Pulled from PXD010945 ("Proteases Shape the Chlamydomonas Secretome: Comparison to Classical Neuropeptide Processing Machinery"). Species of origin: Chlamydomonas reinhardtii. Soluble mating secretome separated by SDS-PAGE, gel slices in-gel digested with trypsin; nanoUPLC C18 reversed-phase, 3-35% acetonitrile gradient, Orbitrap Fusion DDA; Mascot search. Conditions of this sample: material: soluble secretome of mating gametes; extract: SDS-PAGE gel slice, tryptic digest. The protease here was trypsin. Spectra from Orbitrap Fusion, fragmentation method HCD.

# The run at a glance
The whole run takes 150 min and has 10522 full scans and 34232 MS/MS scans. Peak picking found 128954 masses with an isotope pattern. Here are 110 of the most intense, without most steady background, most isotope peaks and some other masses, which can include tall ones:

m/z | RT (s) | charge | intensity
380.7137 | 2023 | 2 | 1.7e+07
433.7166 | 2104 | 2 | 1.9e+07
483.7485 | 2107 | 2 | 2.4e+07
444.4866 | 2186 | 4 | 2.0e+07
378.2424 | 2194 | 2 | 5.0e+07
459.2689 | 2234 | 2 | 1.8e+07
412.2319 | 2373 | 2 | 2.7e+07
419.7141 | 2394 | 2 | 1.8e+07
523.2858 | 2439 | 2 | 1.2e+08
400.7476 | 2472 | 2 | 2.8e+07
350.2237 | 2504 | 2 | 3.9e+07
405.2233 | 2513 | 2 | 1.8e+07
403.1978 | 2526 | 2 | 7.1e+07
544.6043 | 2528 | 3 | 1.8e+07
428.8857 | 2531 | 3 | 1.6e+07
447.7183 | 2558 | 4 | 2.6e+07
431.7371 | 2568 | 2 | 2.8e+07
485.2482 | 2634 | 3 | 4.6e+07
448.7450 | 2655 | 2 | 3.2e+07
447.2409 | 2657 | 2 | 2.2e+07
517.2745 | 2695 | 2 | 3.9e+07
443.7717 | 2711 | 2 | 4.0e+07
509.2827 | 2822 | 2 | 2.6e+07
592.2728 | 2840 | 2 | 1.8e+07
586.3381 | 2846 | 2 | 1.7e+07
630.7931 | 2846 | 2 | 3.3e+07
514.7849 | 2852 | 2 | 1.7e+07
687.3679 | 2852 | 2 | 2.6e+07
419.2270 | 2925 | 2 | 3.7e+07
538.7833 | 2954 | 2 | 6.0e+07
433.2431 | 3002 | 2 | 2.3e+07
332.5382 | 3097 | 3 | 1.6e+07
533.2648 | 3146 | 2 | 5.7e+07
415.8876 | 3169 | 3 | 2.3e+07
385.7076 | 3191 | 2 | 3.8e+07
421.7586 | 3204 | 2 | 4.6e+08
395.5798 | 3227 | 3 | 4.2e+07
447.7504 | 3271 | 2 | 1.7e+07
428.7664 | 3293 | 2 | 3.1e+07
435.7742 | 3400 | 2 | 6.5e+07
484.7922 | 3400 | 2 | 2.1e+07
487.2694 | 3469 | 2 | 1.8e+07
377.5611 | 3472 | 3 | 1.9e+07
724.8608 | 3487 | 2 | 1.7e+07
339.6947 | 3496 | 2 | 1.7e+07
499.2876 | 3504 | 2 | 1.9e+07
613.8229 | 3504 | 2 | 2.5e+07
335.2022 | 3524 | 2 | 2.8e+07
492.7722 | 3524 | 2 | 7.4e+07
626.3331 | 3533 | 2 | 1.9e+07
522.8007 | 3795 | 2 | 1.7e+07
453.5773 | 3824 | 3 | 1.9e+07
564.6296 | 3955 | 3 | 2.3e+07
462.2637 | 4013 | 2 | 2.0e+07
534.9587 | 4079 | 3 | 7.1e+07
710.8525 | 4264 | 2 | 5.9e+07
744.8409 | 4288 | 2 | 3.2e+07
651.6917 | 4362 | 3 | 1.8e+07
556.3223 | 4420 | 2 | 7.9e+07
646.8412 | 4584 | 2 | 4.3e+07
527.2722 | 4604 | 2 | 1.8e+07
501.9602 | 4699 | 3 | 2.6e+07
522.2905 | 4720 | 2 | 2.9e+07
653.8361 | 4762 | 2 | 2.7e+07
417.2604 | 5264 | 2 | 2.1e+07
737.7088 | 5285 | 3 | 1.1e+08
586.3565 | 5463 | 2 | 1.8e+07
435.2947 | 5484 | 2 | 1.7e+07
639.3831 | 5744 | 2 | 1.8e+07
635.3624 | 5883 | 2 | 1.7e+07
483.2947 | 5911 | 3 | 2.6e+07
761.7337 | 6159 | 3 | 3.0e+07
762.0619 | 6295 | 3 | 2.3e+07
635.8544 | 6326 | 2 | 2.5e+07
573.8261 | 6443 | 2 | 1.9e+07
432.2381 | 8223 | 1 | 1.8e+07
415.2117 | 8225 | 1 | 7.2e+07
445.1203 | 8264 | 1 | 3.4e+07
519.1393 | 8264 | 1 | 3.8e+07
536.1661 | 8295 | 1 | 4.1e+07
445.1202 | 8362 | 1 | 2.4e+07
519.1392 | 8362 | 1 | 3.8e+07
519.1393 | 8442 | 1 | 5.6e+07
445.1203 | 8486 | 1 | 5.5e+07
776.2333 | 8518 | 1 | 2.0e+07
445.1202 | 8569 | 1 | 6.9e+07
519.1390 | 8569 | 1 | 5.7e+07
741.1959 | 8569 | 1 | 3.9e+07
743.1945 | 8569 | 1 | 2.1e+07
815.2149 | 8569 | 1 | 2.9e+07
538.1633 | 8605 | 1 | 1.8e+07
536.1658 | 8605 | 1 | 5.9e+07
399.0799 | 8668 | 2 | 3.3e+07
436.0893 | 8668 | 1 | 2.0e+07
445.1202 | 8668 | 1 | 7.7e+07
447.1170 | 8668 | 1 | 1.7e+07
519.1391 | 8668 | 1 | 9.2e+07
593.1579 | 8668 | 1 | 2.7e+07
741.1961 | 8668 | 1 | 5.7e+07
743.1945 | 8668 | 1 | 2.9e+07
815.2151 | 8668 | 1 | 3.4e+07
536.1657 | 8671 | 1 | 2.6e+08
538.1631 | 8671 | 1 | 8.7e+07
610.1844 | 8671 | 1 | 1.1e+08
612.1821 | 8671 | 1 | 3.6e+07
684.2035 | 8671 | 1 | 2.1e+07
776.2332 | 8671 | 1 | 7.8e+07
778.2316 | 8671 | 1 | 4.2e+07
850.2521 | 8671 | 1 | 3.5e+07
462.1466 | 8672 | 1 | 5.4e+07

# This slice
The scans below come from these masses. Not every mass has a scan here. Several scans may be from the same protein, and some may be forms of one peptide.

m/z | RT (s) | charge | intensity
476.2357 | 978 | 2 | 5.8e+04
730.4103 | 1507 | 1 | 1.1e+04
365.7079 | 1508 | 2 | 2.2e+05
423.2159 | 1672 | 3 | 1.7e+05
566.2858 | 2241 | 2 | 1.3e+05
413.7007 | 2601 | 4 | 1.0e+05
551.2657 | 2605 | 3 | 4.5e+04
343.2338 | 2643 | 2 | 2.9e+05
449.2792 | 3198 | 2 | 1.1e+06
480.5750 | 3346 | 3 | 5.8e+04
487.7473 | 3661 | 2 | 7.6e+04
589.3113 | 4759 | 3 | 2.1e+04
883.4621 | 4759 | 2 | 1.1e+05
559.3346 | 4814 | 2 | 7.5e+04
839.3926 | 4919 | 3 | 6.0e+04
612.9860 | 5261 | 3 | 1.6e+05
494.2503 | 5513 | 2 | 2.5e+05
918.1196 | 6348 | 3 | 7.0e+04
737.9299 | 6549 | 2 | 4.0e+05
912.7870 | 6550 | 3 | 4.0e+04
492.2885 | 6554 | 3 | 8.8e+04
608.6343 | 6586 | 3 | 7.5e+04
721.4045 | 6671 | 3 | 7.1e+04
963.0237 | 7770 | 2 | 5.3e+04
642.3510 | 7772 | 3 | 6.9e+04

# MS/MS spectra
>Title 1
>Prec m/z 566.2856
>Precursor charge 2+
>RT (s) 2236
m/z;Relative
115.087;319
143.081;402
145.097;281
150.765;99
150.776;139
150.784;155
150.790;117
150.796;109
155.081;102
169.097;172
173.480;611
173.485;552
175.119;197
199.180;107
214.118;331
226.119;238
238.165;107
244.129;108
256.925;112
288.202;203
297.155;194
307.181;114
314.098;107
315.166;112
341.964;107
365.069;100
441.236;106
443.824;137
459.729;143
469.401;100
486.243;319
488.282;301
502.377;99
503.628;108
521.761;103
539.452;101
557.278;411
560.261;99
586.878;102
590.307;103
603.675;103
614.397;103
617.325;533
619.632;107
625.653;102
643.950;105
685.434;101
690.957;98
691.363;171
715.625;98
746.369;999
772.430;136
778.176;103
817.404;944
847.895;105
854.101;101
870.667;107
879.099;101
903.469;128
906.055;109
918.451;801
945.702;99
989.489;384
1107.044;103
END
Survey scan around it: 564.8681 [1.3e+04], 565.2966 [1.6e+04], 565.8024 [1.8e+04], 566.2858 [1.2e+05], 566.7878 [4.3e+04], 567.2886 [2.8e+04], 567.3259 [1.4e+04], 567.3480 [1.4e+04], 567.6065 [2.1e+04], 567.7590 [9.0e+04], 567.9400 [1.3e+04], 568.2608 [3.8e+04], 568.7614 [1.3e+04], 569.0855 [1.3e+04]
Identified fragments:
175.119,y(1) +R
288.202,y(2) +L
488.282,y(4) +AE
617.325,y(5) +E
746.369,y(6) +E
817.404,y(7) +A
918.451,y(8) +T
459.729,y(8)(2+)
989.489,y(9) +A
143.081,b(2) +AA
214.118,b(3) +A
315.166,b(4) +T
486.243,y(9)-H2O(2+)
521.761,y(10)-H2O(2+)
297.155,b(4)-H2O
115.087,a(2)
557.278,precursor-H2O(2+)
226.119,int. AAT-H2O
244.129,int. AAT
Matches:
* AAATAEEAELR [0.99]

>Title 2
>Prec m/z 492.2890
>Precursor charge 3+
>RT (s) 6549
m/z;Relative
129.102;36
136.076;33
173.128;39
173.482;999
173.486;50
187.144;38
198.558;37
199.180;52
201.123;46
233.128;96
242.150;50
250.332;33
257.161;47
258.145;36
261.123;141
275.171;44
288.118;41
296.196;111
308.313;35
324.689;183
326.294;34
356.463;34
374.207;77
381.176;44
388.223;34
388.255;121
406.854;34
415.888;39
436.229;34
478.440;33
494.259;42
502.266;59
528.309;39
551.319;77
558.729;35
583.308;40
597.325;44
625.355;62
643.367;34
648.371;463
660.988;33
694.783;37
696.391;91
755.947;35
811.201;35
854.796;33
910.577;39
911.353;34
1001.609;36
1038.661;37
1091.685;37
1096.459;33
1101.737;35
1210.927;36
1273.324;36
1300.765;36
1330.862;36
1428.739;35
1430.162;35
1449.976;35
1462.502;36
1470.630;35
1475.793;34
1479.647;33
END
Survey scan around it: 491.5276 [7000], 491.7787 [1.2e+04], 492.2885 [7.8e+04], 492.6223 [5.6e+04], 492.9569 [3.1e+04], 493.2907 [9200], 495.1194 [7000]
Identified fragments:
275.171,y(2) +QK
388.255,y(3) +L
551.319,y(4) +Y
648.371,y(5) +P
324.689,y(5)(2+)
201.123,b(2) +VT
643.367,b(6)
129.102,y(1)-H2O
257.161,y(2)-H2O
258.145,y(2)-NH3
296.196,b(3)-H2O
625.355,b(6)-H2O
696.391,b(7)-H2O
173.128,a(2)
288.118,int. SEA
374.207,int. LPY
502.266,int. PYLQ
136.076,imm(Y)
Matches:
* VTILSEALPYLQK [0.99]

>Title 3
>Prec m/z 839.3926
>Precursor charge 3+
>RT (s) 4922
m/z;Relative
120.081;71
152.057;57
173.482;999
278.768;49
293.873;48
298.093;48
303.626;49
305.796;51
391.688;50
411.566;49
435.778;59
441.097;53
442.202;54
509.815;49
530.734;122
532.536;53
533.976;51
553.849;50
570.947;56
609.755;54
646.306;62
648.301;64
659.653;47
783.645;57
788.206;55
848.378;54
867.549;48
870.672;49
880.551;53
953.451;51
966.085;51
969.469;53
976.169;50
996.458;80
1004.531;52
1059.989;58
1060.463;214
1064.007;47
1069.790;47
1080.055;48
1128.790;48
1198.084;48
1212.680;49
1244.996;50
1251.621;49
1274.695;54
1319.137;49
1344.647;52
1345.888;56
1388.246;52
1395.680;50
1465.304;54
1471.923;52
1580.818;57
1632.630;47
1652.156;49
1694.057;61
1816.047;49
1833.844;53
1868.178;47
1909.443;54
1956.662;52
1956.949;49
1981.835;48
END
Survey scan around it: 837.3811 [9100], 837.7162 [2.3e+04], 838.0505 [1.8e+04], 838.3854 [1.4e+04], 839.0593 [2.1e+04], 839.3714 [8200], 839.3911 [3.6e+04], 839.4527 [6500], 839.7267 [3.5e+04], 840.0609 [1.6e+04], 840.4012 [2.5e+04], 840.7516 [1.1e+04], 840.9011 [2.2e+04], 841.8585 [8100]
Identified fragments:
648.301,y(6)
848.378,y(8) +AE
1060.463,y(10) +PD
530.734,y(10)(2+)
953.451,b(9)
1251.621,b(12) +LGQ
996.458,y(10)-CH4SO
646.306,b(13)-NH3(2+)
120.081,imm(F)
Matches:
* LAMEHASVNLGQGFPDAEGPEAM(ox)K isolated at M+1 [0.60]

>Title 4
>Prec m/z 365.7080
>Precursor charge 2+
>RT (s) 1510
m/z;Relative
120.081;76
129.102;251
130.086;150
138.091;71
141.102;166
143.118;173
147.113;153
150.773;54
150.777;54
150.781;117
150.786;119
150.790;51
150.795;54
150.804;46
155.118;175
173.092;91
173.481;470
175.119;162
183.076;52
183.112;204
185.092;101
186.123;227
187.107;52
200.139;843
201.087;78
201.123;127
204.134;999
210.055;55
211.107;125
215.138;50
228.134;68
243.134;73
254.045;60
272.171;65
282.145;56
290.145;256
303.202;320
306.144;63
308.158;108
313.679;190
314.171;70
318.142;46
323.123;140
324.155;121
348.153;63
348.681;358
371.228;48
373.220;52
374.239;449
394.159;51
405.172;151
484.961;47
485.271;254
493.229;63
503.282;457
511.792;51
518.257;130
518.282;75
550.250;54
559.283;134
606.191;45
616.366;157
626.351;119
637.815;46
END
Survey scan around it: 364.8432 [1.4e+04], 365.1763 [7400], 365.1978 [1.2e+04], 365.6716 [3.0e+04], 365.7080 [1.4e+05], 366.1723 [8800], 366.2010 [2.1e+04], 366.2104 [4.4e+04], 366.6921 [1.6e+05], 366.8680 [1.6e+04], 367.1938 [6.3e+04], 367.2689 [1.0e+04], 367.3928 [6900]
Identified fragments:
147.113,y(1) +K
204.134,y(2) +G
303.202,y(3) +V
374.239,y(4) +A
503.282,y(5) +E
616.366,y(6) +L
228.134,b(2) +NL
129.102,y(1)-H2O
130.086,y(1)-NH3
186.123,y(2)-H2O
187.107,y(2)-NH3
485.271,y(5)-H2O
211.107,b(2)-NH3
200.139,a(2)
173.092,int. EA-CO
183.076,int. EA-H2O
201.087,int. EA
215.138,int. LE-CO
243.134,int. LE
314.171,int. LEA
Matches:
* NLEAVGK [0.99]

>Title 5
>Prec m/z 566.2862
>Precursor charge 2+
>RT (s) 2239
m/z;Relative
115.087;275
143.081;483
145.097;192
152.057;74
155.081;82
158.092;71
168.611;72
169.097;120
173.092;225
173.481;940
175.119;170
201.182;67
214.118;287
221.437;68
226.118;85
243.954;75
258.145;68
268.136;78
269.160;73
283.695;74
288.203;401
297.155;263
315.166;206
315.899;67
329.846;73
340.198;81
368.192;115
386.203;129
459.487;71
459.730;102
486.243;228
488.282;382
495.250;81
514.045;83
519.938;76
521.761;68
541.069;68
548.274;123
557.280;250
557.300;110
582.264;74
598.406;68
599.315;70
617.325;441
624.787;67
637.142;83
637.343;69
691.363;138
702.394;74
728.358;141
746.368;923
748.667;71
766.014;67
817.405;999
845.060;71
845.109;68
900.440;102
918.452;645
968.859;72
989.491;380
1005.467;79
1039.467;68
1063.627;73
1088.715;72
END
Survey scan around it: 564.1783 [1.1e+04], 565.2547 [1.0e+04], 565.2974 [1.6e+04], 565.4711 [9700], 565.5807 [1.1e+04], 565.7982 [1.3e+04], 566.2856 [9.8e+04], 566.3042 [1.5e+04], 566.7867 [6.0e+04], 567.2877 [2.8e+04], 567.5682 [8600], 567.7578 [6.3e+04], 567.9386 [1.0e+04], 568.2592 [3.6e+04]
The same precursor as scan 1 and at about the same time. Shared peaks include that scan's y(2), y(4), y(5), y(6), y(7), y(8), y(8)(2+) and y(9).
Identified fragments:
175.119,y(1) +R
288.203,y(2) +L
488.282,y(4) +AE
617.325,y(5) +E
746.368,y(6) +E
817.405,y(7) +A
918.452,y(8) +T
459.730,y(8)(2+)
989.491,y(9) +A
495.250,y(9)(2+)
143.081,b(2) +AA
214.118,b(3) +A
315.166,b(4) +T
386.203,b(5) +A
158.092,y(1)-NH3
599.315,y(5)-H2O
728.358,y(6)-H2O
900.440,y(8)-H2O
486.243,y(9)-H2O(2+)
521.761,y(10)-H2O(2+)
297.155,b(4)-H2O
368.192,b(5)-H2O
115.087,a(2)
557.280,precursor-H2O(2+)
145.097,int. AT-CO
155.081,int. AT-H2O
173.092,int. AT
Matches:
* AAATAEEAELR [0.99]

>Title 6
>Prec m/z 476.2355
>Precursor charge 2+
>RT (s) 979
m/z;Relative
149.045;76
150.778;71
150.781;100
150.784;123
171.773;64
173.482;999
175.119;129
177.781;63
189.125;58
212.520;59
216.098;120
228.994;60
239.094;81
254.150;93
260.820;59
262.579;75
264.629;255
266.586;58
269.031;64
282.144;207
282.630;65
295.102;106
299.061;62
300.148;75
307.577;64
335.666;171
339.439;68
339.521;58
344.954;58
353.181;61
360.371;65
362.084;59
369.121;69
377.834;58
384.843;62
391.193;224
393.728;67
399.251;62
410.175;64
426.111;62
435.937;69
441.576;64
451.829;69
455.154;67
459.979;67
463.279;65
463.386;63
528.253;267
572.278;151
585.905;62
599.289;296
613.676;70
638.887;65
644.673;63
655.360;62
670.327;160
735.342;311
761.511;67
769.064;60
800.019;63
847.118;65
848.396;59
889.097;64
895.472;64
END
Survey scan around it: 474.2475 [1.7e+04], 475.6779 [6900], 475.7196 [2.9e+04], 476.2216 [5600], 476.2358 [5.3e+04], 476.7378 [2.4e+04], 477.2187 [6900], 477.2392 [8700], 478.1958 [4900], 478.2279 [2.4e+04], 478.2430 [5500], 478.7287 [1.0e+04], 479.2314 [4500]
Identified fragments:
175.119,y(1) +R
391.193,y(3) +SE
528.253,y(4) +H
264.629,y(4)(2+)
599.289,y(5) +A
300.148,y(5)(2+)
670.327,y(6) +A
335.666,y(6)(2+)
282.144,b(3) +(pyro)-QAV
353.181,b(4) +A
254.150,a(3)
Matches:
* (pyro)-QAVAAHSER [0.99]

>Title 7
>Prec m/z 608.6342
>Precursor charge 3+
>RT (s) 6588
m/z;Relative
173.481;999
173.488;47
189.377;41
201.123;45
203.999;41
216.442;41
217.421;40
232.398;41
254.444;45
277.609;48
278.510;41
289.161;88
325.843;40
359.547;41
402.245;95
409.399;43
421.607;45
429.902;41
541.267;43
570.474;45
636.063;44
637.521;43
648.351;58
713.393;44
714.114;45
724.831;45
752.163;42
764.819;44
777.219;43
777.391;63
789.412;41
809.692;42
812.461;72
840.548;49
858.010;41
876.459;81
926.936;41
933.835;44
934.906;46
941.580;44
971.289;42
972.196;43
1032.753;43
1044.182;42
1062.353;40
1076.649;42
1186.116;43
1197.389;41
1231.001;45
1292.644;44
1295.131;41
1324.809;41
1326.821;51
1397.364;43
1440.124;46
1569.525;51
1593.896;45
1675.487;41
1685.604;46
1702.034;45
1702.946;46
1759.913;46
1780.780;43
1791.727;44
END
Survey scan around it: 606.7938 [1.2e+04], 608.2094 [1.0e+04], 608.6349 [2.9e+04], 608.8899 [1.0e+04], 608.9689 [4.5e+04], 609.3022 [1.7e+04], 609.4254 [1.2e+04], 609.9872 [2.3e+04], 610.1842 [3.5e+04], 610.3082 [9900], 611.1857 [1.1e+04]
Identified fragments:
289.161,y(3) +GGR
402.245,y(4) +L
648.351,y(6) +M(ox)V
777.391,y(7) +E
876.459,y(8) +V
201.123,b(2) +VT
713.393,y(7)-CH4SO
812.461,y(8)-CH4SO
Matches:
* VTDAATM(ox)EIVEM(ox)VLGGR [0.90]

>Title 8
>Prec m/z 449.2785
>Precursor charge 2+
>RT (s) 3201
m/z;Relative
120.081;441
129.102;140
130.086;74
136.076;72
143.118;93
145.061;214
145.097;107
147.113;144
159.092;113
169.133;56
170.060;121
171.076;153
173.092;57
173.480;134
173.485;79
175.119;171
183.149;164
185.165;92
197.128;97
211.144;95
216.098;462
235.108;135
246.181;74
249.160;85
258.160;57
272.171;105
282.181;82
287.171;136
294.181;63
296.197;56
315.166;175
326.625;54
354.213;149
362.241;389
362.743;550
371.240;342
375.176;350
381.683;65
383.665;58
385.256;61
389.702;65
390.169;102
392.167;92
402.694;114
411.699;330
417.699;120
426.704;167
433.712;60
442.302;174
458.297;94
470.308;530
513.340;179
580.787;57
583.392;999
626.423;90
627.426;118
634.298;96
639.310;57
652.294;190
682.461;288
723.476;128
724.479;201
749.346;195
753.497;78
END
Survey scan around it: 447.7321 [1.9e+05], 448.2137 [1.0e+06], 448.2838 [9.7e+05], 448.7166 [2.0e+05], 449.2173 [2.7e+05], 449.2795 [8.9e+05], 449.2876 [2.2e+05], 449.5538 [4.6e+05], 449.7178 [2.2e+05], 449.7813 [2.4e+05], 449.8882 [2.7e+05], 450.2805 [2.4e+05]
Identified fragments:
175.119,y(1) +R
371.240,y(3) +PV
470.308,y(4) +V
583.392,y(5) +I
682.461,y(6) +V
753.497,y(7) +A
145.061,b(2) +SG
216.098,b(3) +A
315.166,b(4) +V
354.213,y(3)-NH3
287.171,a(4)
296.197,int. VPV
Matches:
* SGAVIVPVR [0.99]

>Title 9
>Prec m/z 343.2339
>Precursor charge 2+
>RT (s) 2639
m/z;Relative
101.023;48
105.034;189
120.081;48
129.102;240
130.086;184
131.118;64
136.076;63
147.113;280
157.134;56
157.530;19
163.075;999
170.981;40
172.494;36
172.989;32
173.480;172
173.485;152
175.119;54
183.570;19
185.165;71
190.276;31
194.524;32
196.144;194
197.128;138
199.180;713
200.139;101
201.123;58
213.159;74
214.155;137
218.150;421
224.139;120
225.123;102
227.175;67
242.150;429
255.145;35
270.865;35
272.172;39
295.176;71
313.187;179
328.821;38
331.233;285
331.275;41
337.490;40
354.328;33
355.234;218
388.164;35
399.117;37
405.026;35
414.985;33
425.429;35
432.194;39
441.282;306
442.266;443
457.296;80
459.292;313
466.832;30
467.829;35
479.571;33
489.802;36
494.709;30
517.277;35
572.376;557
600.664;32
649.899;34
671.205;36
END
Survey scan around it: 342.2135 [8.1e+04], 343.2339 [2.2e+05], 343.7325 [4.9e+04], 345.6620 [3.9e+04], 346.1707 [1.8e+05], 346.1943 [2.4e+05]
Identified fragments:
147.113,y(1) +K
218.150,y(2) +A
331.233,y(3) +L
459.292,y(5) +GA
572.376,y(6) +L
227.175,b(2) +LL
355.234,b(4) +GA
129.102,y(1)-H2O
130.086,y(1)-NH3
200.139,y(2)-H2O
201.123,y(2)-NH3
442.266,y(5)-NH3
199.180,a(2)
242.150,int. LGA
313.187,int. GALA
Matches:
* LLGALAK [0.80]

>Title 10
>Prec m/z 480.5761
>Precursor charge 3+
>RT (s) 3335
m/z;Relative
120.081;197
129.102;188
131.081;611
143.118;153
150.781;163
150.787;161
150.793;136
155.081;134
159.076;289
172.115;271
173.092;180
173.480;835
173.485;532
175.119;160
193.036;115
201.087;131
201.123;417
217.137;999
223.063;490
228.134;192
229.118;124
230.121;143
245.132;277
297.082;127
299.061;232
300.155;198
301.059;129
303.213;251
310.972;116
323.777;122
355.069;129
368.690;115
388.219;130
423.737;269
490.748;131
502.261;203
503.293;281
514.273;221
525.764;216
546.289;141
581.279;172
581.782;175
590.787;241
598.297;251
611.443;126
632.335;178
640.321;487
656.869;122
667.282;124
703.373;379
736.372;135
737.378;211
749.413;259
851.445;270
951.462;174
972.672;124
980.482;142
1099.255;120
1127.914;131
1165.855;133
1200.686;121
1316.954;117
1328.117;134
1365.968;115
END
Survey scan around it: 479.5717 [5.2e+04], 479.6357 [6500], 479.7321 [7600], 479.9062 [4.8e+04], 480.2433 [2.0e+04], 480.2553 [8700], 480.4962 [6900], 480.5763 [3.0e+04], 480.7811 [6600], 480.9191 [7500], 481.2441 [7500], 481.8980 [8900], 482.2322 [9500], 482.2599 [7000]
Identified fragments:
388.219,y(4)
502.261,y(5) +N
736.372,y(7) +PH
368.690,y(7)(2+)
951.462,y(9) +NT
598.297,y(11)(2+) +MI
245.132,b(2) +MI
129.102,y(1)-H2O
217.137,a(2)
Matches:
* MIMINTPHNPSGK [0.90]

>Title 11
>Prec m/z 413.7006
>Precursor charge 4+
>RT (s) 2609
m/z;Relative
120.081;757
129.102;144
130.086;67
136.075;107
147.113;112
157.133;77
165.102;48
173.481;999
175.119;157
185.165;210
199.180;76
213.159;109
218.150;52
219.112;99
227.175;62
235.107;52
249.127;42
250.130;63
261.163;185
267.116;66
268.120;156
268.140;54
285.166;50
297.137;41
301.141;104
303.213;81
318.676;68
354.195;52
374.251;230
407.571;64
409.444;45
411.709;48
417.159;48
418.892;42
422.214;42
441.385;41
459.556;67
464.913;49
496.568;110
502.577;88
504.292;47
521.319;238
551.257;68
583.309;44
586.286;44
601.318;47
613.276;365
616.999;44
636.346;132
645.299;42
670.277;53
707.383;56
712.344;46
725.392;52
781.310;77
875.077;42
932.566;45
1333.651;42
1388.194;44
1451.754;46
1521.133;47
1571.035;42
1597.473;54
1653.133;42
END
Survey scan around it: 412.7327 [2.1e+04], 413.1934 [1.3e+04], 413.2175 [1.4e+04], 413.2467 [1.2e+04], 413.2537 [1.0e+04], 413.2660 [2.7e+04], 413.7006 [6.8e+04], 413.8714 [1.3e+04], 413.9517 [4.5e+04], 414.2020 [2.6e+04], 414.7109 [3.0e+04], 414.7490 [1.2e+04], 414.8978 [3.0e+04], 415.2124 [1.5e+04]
Identified fragments:
175.119,y(1) +R
303.213,y(2) +K
374.251,y(3) +A
521.319,y(4) +F
261.163,y(4)(2+)
636.346,y(5) +D
318.676,y(5)(2+)
707.383,y(6) +A
354.195,y(6)(2+)
411.709,y(7)(2+) +D
459.556,y(12)(3+)
504.292,y(4)-NH3
409.444,precursor-NH3(4+)
120.081,imm(F)
Matches:
* FQRPGEDDADFAKR [0.99]

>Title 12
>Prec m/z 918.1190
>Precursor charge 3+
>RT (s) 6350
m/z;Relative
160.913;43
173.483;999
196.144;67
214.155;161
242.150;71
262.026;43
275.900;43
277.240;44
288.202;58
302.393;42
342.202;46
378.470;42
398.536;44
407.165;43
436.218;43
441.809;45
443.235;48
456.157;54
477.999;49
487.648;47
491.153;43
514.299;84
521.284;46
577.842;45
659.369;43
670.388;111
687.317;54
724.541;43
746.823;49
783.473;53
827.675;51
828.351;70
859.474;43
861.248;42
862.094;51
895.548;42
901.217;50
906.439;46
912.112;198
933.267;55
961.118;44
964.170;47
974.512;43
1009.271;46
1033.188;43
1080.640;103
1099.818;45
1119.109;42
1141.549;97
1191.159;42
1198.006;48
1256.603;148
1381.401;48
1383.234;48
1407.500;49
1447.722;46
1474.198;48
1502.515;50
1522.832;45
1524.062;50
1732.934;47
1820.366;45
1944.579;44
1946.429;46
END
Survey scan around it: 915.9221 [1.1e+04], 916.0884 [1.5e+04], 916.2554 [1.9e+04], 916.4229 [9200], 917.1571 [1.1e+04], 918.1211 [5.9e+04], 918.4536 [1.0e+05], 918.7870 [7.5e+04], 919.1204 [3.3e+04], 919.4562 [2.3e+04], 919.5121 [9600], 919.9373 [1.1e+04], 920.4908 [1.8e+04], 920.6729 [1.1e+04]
Identified fragments:
288.202,y(2) +LR
514.299,y(4) +PE
670.388,y(6) +GV
783.473,y(7) +L
1080.640,y(10) +PSL
1141.549,y(19)(2+)
242.150,b(2) +QI
687.317,b(7)-H2O
214.155,a(2)
912.112,precursor-H2O(3+)
Matches:
* QIASASM(ox)YDFHNQYPSLLGVPELR [0.90]

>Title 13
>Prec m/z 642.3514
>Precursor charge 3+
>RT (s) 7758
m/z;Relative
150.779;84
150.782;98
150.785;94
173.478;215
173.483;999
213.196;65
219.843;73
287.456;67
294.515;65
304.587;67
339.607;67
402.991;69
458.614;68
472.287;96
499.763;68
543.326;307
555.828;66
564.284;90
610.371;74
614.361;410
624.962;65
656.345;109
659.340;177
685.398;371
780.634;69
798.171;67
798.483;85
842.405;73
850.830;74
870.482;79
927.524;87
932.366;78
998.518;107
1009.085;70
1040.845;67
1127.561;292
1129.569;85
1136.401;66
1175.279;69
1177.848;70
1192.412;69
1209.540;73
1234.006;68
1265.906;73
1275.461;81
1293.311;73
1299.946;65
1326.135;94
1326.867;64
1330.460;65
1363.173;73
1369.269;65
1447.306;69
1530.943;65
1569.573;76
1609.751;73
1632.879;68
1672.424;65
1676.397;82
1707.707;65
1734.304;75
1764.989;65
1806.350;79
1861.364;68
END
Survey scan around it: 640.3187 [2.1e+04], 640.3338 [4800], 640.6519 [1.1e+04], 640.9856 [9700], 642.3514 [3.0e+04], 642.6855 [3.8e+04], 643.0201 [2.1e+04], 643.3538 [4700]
Identified fragments:
472.287,y(4)
543.326,y(5) +A
614.361,y(6) +A
685.398,y(7) +A
798.483,y(8) +L
927.524,y(9) +E
659.340,b(6)
998.518,b(9) +PLE
1127.561,b(10) +E
Matches:
* LPDFSVPLEELAAAVTPR [0.90]

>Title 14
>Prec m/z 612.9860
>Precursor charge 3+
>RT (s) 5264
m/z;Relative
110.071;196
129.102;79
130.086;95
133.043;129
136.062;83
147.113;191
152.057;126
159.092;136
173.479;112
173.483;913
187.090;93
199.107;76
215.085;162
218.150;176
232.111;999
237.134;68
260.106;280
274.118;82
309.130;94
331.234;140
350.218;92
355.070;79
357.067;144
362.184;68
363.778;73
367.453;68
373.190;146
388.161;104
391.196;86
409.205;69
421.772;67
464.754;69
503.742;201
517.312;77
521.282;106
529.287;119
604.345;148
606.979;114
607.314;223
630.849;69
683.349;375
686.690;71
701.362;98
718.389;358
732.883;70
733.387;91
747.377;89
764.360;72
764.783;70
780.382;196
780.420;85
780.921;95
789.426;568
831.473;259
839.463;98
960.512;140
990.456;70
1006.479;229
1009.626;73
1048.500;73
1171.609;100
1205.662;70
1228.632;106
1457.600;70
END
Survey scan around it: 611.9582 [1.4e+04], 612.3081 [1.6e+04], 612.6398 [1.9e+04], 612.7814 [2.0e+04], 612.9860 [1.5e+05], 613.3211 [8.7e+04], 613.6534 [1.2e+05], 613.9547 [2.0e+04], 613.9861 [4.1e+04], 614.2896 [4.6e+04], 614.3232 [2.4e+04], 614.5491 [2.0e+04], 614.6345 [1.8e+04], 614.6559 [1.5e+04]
Identified fragments:
147.113,y(1) +K
218.150,y(2) +A
331.234,y(3) +L
517.312,y(4) +W
604.345,y(5) +S
718.389,y(6) +N
831.473,y(7) +I
960.512,y(8) +E
529.287,y(9)(2+) +P
1171.609,y(11) +GG
1228.632,y(12) +G
683.349,y(13)(2+) +H
732.883,y(14)(2+) +V
789.426,y(15)(2+) +L
260.106,b(2) +C(cam)V
373.190,b(3) +L
362.184,b(7)(2+)
780.382,b(8) +G
1006.479,b(10) +PE
503.742,b(10)(2+)
129.102,y(1)-H2O
130.086,y(1)-NH3
701.362,y(6)-NH3
780.420,y(15)-H2O(2+)
133.043,a(1)
232.111,a(2)
606.979,precursor-H2O(3+)
607.314,precursor-NH3(3+)
237.134,int. VH
274.118,int. SW
309.130,int. HGGG
350.218,int. LVH
388.161,int. NSW
110.071,imm(H)
159.092,imm(W)
733.387,y(14)(2+) iso1
780.921,y(15)-H2O(2+) iso1
Matches:
* C(cam)VLVHGGGPEINSWLAK [0.99]

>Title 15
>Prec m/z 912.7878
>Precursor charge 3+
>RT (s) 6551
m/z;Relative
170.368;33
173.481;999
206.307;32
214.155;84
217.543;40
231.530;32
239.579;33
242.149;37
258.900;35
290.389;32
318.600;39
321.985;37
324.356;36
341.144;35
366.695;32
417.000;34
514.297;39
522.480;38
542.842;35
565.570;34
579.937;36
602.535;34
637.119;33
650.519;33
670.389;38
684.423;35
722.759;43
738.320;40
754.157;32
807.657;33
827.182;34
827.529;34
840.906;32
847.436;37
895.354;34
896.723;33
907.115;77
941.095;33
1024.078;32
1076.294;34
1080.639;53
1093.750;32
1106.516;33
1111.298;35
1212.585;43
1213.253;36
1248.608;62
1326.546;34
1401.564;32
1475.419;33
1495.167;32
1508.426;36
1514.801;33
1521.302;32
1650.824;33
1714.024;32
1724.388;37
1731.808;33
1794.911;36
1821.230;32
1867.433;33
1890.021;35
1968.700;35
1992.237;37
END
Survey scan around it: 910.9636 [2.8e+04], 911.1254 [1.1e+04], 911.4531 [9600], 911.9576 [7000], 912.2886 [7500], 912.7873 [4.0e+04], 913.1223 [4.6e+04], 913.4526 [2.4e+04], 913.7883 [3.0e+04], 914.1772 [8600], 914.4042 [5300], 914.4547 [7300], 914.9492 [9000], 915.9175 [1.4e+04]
Relative to scan 12, this peptide measures about 15.99 Da lighter. The peaks in common include that scan's b(2), y(4), y(6) and y(10).
Identified fragments:
514.297,y(4)
670.389,y(6) +GV
1080.639,y(10)
1212.585,y(21)(2+)
242.149,b(2) +QI
738.320,b(13)-H2O(2+)
214.155,a(2)
907.115,precursor-NH3(3+)
Matches:
* QIASASMYDFHNQYPSLLGVPELR [0.60]

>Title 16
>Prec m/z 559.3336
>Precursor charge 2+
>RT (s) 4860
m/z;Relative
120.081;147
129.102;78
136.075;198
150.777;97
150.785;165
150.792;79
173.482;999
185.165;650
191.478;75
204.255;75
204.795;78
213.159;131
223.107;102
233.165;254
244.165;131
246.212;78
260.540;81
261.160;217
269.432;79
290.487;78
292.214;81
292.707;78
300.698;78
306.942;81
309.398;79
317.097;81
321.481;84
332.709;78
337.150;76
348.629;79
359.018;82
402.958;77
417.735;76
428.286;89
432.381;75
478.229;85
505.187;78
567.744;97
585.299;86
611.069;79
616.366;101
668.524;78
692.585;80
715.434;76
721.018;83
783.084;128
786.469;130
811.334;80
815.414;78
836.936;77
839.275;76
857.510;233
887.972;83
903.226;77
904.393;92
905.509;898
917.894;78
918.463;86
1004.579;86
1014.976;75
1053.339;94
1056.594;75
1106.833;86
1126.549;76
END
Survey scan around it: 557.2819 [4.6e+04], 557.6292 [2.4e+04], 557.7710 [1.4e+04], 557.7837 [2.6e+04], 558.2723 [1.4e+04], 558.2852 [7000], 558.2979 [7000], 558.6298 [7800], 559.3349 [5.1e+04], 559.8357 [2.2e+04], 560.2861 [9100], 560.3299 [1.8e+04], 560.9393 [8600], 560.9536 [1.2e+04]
Identified fragments:
244.165,y(2) +PK
616.366,y(6)
715.434,y(7) +V
786.469,y(8) +A
857.510,y(9) +A
1004.579,y(10) +F
261.160,b(2) +IF
129.102,y(1)-H2O
233.165,a(2)
120.081,imm(F)
Matches:
* IFAAVSIATPK [0.99]

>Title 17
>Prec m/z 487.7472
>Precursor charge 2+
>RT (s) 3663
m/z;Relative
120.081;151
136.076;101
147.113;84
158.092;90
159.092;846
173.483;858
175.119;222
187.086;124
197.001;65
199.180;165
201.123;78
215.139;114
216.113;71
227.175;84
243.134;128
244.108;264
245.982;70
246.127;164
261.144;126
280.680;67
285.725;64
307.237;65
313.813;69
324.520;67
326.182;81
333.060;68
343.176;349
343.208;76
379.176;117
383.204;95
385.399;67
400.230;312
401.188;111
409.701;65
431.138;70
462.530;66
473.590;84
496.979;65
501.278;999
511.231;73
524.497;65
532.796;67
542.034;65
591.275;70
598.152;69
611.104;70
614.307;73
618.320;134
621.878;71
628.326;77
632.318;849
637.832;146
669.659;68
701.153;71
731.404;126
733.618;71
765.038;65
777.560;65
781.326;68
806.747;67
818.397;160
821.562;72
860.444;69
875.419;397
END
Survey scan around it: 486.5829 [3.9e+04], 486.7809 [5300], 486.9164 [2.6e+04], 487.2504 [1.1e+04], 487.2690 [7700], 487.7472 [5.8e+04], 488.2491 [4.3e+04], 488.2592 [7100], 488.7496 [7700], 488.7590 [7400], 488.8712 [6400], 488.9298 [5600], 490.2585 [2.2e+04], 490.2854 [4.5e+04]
Identified fragments:
175.119,y(1) +R
343.208,y(3) +PA
400.230,y(4) +G
501.278,y(5) +T
632.318,y(6) +M
818.397,y(7) +W
409.701,y(7)(2+)
875.419,y(8) +G
343.176,b(3) +VGW
158.092,y(1)-NH3
326.182,y(3)-NH3
383.204,y(4)-NH3
614.307,y(6)-H2O
401.188,y(7)-NH3(2+)
216.113,int. GW-CO
244.108,int. GW
159.092,imm(W)
Matches:
* VGWMTGPAR [0.99]

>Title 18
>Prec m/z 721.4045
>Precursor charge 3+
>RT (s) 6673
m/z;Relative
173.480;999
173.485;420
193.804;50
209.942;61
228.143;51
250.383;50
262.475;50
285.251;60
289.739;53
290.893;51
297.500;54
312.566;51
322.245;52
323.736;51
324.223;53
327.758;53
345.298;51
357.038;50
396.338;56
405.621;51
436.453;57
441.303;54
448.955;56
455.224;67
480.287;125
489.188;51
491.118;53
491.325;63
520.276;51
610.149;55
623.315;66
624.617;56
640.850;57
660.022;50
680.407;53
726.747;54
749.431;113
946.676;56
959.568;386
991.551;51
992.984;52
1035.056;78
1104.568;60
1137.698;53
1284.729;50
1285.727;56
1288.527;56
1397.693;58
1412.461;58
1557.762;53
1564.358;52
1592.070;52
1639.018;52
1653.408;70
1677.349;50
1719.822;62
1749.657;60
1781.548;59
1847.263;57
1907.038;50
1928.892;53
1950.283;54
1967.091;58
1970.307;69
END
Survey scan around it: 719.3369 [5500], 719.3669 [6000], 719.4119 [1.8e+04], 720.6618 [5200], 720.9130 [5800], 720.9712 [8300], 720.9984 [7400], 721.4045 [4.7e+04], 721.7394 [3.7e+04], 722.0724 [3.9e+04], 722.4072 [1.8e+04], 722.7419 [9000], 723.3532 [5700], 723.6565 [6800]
Identified fragments:
749.431,y(7)
959.568,y(9) +PI
480.287,y(9)(2+)
1284.729,y(12) +PEV
1907.038,y(19)
1104.568,b(12)
1285.727,y(12) iso1
Matches:
* ALAPAPGTAQPEVPIVTGFLGR [0.60]

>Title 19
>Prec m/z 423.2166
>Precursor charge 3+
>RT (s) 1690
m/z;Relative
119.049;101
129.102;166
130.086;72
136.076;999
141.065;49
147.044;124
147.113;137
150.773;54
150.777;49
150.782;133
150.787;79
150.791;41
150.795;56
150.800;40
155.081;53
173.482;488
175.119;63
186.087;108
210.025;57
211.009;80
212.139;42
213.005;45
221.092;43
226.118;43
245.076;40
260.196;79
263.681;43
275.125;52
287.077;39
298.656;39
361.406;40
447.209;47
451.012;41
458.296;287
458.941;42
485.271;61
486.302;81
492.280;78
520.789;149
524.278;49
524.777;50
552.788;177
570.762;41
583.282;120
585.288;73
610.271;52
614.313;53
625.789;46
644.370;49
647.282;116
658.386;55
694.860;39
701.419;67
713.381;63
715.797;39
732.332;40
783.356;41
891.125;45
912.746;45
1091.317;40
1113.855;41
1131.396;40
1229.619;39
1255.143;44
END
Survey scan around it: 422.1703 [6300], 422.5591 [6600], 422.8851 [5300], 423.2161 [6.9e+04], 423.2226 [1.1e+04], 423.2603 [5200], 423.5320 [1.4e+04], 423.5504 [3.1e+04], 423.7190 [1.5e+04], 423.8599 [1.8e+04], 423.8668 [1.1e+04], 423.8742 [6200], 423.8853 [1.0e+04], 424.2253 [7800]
Identified fragments:
147.113,y(1) +K
260.196,y(2) +L
458.296,y(4) +PT
701.419,y(6) +KD
524.278,y(10)(2+)
552.788,y(11)(2+) +G
221.092,b(2) +YG
129.102,y(1)-H2O
130.086,y(1)-NH3
492.280,y(10)-CH4SO(2+)
520.789,y(11)-CH4SO(2+)
186.087,int. GGA
136.076,imm(Y)
524.777,y(10)(2+) iso1
Matches:
* YGGAAM(ox)KDPTLK [0.99]

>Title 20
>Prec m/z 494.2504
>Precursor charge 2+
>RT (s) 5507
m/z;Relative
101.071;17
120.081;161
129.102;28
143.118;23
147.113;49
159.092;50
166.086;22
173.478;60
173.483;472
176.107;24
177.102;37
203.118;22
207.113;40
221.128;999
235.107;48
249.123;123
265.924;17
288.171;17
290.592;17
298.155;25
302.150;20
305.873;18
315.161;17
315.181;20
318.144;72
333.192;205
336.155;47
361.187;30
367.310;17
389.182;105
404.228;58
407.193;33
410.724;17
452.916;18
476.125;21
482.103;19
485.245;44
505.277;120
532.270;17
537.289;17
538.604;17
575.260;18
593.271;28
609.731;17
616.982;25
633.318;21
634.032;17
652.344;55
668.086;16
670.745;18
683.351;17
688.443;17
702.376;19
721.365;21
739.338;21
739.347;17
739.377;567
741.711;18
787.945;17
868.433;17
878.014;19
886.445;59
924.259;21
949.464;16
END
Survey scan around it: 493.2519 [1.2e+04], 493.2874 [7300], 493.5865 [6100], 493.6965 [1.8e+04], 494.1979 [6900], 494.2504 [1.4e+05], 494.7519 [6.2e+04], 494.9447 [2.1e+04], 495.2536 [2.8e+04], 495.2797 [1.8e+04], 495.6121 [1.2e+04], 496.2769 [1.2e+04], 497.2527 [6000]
Identified fragments:
147.113,y(1) +K
333.192,y(2) +W
404.228,y(3) +A
505.277,y(4) +T
652.344,y(5) +F
739.377,y(6) +S
886.445,y(7) +F
249.123,b(2) +TF
336.155,b(3) +S
129.102,y(1)-H2O
315.181,y(2)-H2O
721.365,y(6)-H2O
361.187,y(6)-H2O(2+)
868.433,y(7)-H2O
318.144,b(3)-H2O
221.128,a(2)
485.245,precursor-H2O(2+)
207.113,int. FS-CO
235.107,int. FS
407.193,int. SFTA
120.081,imm(F)
159.092,imm(W)
Matches:
* TFSFTAWK [0.99]

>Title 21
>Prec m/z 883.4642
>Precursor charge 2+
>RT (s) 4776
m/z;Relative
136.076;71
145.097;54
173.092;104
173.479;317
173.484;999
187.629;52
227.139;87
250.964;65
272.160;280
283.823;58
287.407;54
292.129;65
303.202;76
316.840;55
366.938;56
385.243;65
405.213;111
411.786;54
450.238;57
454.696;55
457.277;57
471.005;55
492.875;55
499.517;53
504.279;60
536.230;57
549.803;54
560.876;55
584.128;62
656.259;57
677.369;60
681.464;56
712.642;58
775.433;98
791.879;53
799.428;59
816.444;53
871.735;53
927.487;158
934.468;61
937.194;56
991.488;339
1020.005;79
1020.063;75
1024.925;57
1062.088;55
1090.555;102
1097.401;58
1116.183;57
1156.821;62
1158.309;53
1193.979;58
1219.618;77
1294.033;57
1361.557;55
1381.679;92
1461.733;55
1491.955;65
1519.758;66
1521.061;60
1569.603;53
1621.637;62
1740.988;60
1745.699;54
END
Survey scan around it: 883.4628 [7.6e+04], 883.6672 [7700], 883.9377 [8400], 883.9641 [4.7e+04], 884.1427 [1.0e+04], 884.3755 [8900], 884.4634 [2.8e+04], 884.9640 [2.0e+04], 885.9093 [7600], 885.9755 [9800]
Identified fragments:
303.202,y(3) +GVK
450.238,y(4) +M(ox)
934.468,y(9)
991.488,y(10) +G
1090.555,y(11) +V
1381.679,y(13) +YQ
173.092,b(2) +TA
272.160,b(3) +V
385.243,b(4) +L
775.433,b(7) +YQV
457.277,y(5)-CH4SO
799.428,y(8)-CH4SO
927.487,y(10)-CH4SO
145.097,a(2)
405.213,int. LYQ
504.279,int. VLYQ
136.076,imm(Y)
Matches:
* TAVLYQVGAQDVAM(ox)GVK [0.99]

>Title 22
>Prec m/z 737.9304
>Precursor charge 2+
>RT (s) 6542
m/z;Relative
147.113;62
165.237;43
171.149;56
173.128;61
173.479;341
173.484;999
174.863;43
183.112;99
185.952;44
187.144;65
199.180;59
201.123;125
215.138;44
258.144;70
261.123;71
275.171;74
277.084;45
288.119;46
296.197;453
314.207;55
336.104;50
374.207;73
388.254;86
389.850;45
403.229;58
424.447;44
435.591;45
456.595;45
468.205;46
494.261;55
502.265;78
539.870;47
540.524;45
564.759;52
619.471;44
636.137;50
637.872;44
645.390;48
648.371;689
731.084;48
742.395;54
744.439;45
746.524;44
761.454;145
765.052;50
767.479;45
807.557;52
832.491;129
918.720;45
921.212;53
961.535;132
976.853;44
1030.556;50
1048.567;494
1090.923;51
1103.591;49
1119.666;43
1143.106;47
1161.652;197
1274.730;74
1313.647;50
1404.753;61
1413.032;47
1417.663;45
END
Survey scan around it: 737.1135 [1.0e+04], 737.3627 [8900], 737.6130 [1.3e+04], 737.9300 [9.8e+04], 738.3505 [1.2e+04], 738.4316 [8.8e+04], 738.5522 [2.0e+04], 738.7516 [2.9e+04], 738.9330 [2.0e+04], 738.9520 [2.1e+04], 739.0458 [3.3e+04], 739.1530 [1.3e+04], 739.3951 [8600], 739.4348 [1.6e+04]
Same neutral mass as scan 2, in a different charge state and at about the same time. The peaks in common include that scan's b(2), y(2), y(3) and y(5).
Identified fragments:
147.113,y(1) +K
275.171,y(2) +Q
388.254,y(3) +L
648.371,y(5) +PY
761.454,y(6) +L
832.491,y(7) +A
961.535,y(8) +E
1048.567,y(9) +S
1161.652,y(10) +L
1274.730,y(11) +I
637.872,y(11)(2+)
201.123,b(2) +VT
314.207,b(3) +I
258.144,y(2)-NH3
1030.556,y(9)-H2O
183.112,b(2)-H2O
296.197,b(3)-H2O
173.128,a(2)
187.144,int. TI-CO
215.138,int. TI
261.123,int. PY
288.119,int. SEA
374.207,int. LPY
502.265,int. PYLQ
Matches:
* VTILSEALPYLQK [0.99]

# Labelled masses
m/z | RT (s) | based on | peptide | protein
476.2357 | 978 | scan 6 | (pyro)-QAVAAHSER | Aminotransferase class I/classII large domain-containing protein (A0A2K3E6X1)
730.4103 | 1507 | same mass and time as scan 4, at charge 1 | NLEAVGK | Coenzyme Q-binding protein COQ10 START domain-containing protein (A0A2K3E2R1)
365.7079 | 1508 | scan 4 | NLEAVGK | Coenzyme Q-binding protein COQ10 START domain-containing protein (A0A2K3E2R1)
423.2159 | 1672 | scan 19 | YGGAAM(ox)KDPTLK | acetylglutamate kinase (A8HPI1)
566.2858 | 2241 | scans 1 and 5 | AAATAEEAELR | acetylglutamate kinase (A8HPI1)
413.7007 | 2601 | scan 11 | FQRPGEDDADFAKR | Aminotransferase class I/classII large domain-containing protein (A0A2K3E6X1)
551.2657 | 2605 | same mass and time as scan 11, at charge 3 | FQRPGEDDADFAKR | Aminotransferase class I/classII large domain-containing protein (A0A2K3E6X1)
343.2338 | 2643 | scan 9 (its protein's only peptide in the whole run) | LLGALAK (uncertain) | FANCI solenoid 4 domain-containing protein (A0A2K3DIM2), if the peptide is right (rests on one peptide)
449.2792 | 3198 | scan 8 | SGAVIVPVR | Aminotransferase class I/classII large domain-containing protein (A0A2K3E6X1)
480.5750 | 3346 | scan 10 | MIMINTPHNPSGK | Aminotransferase class I/classII large domain-containing protein (A0A2K3E6X1)
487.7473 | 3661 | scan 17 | VGWMTGPAR | Aminotransferase class I/classII large domain-containing protein (A0A2K3E6X1)
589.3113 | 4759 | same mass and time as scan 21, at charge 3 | TAVLYQVGAQDVAM(ox)GVK | Coenzyme Q-binding protein COQ10 START domain-containing protein (A0A2K3E2R1)
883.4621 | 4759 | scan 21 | TAVLYQVGAQDVAM(ox)GVK | Coenzyme Q-binding protein COQ10 START domain-containing protein (A0A2K3E2R1)
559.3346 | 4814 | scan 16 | IFAAVSIATPK | Coenzyme Q-binding protein COQ10 START domain-containing protein (A0A2K3E2R1)
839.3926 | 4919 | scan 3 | LAMEHASVNLGQGFPDAEGPEAM(ox)K isolated at M+1 (uncertain) | Aminotransferase class I/classII large domain-containing protein (A0A2K3E6X1), if the peptide is right
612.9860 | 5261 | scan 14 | C(cam)VLVHGGGPEINSWLAK | acetylglutamate kinase (A8HPI1)
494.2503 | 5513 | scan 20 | TFSFTAWK | Aminotransferase class I/classII large domain-containing protein (A0A2K3E6X1)
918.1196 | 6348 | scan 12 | QIASASM(ox)YDFHNQYPSLLGVPELR | Aminotransferase class I/classII large domain-containing protein (A0A2K3E6X1)
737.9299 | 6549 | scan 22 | VTILSEALPYLQK | acetylglutamate kinase (A8HPI1)
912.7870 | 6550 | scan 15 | QIASASMYDFHNQYPSLLGVPELR (uncertain) | Aminotransferase class I/classII large domain-containing protein (A0A2K3E6X1), if the peptide is right
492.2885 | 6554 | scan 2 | VTILSEALPYLQK | acetylglutamate kinase (A8HPI1)
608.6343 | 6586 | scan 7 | VTDAATM(ox)EIVEM(ox)VLGGR | acetylglutamate kinase (A8HPI1)
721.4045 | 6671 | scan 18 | ALAPAPGTAQPEVPIVTGFLGR (uncertain) | aspartate kinase (A0A2K3DBP3), if the peptide is right
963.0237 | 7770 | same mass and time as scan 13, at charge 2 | LPDFSVPLEELAAAVTPR | Aminotransferase class I/classII large domain-containing protein (A0A2K3E6X1)
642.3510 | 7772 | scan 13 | LPDFSVPLEELAAAVTPR | Aminotransferase class I/classII large domain-containing protein (A0A2K3E6X1)

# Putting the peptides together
- Scans 1, 2, 5, 7, 14, 19 and 22: 5 peptides of acetylglutamate kinase (CHLRE_01g015000v5, A8HPI1). These scans cover residues 45-55, 64-76, 86-97, 114-130 and 143-159 of its 340 residues.
- Scans 4, 16 and 21: 3 peptides of Coenzyme Q-binding protein COQ10 START domain-containing protein (CHLRE_02g107750v5, A0A2K3E2R1). These scans cover residues 59-69, 101-117 and 251-257 of its 273 residues.
- Scans 6, 8, 10, 11, 12, 13, 17 and 20: 8 peptides of Aminotransferase class I/classII large domain-containing protein (CHLRE_01g034050v5, A0A2K3E6X1). These scans cover residues 61-93, 146-154, 157-174, 177-189, 248-264 and 340-353 of its 410 residues. Scans 3 and 15 may belong here too.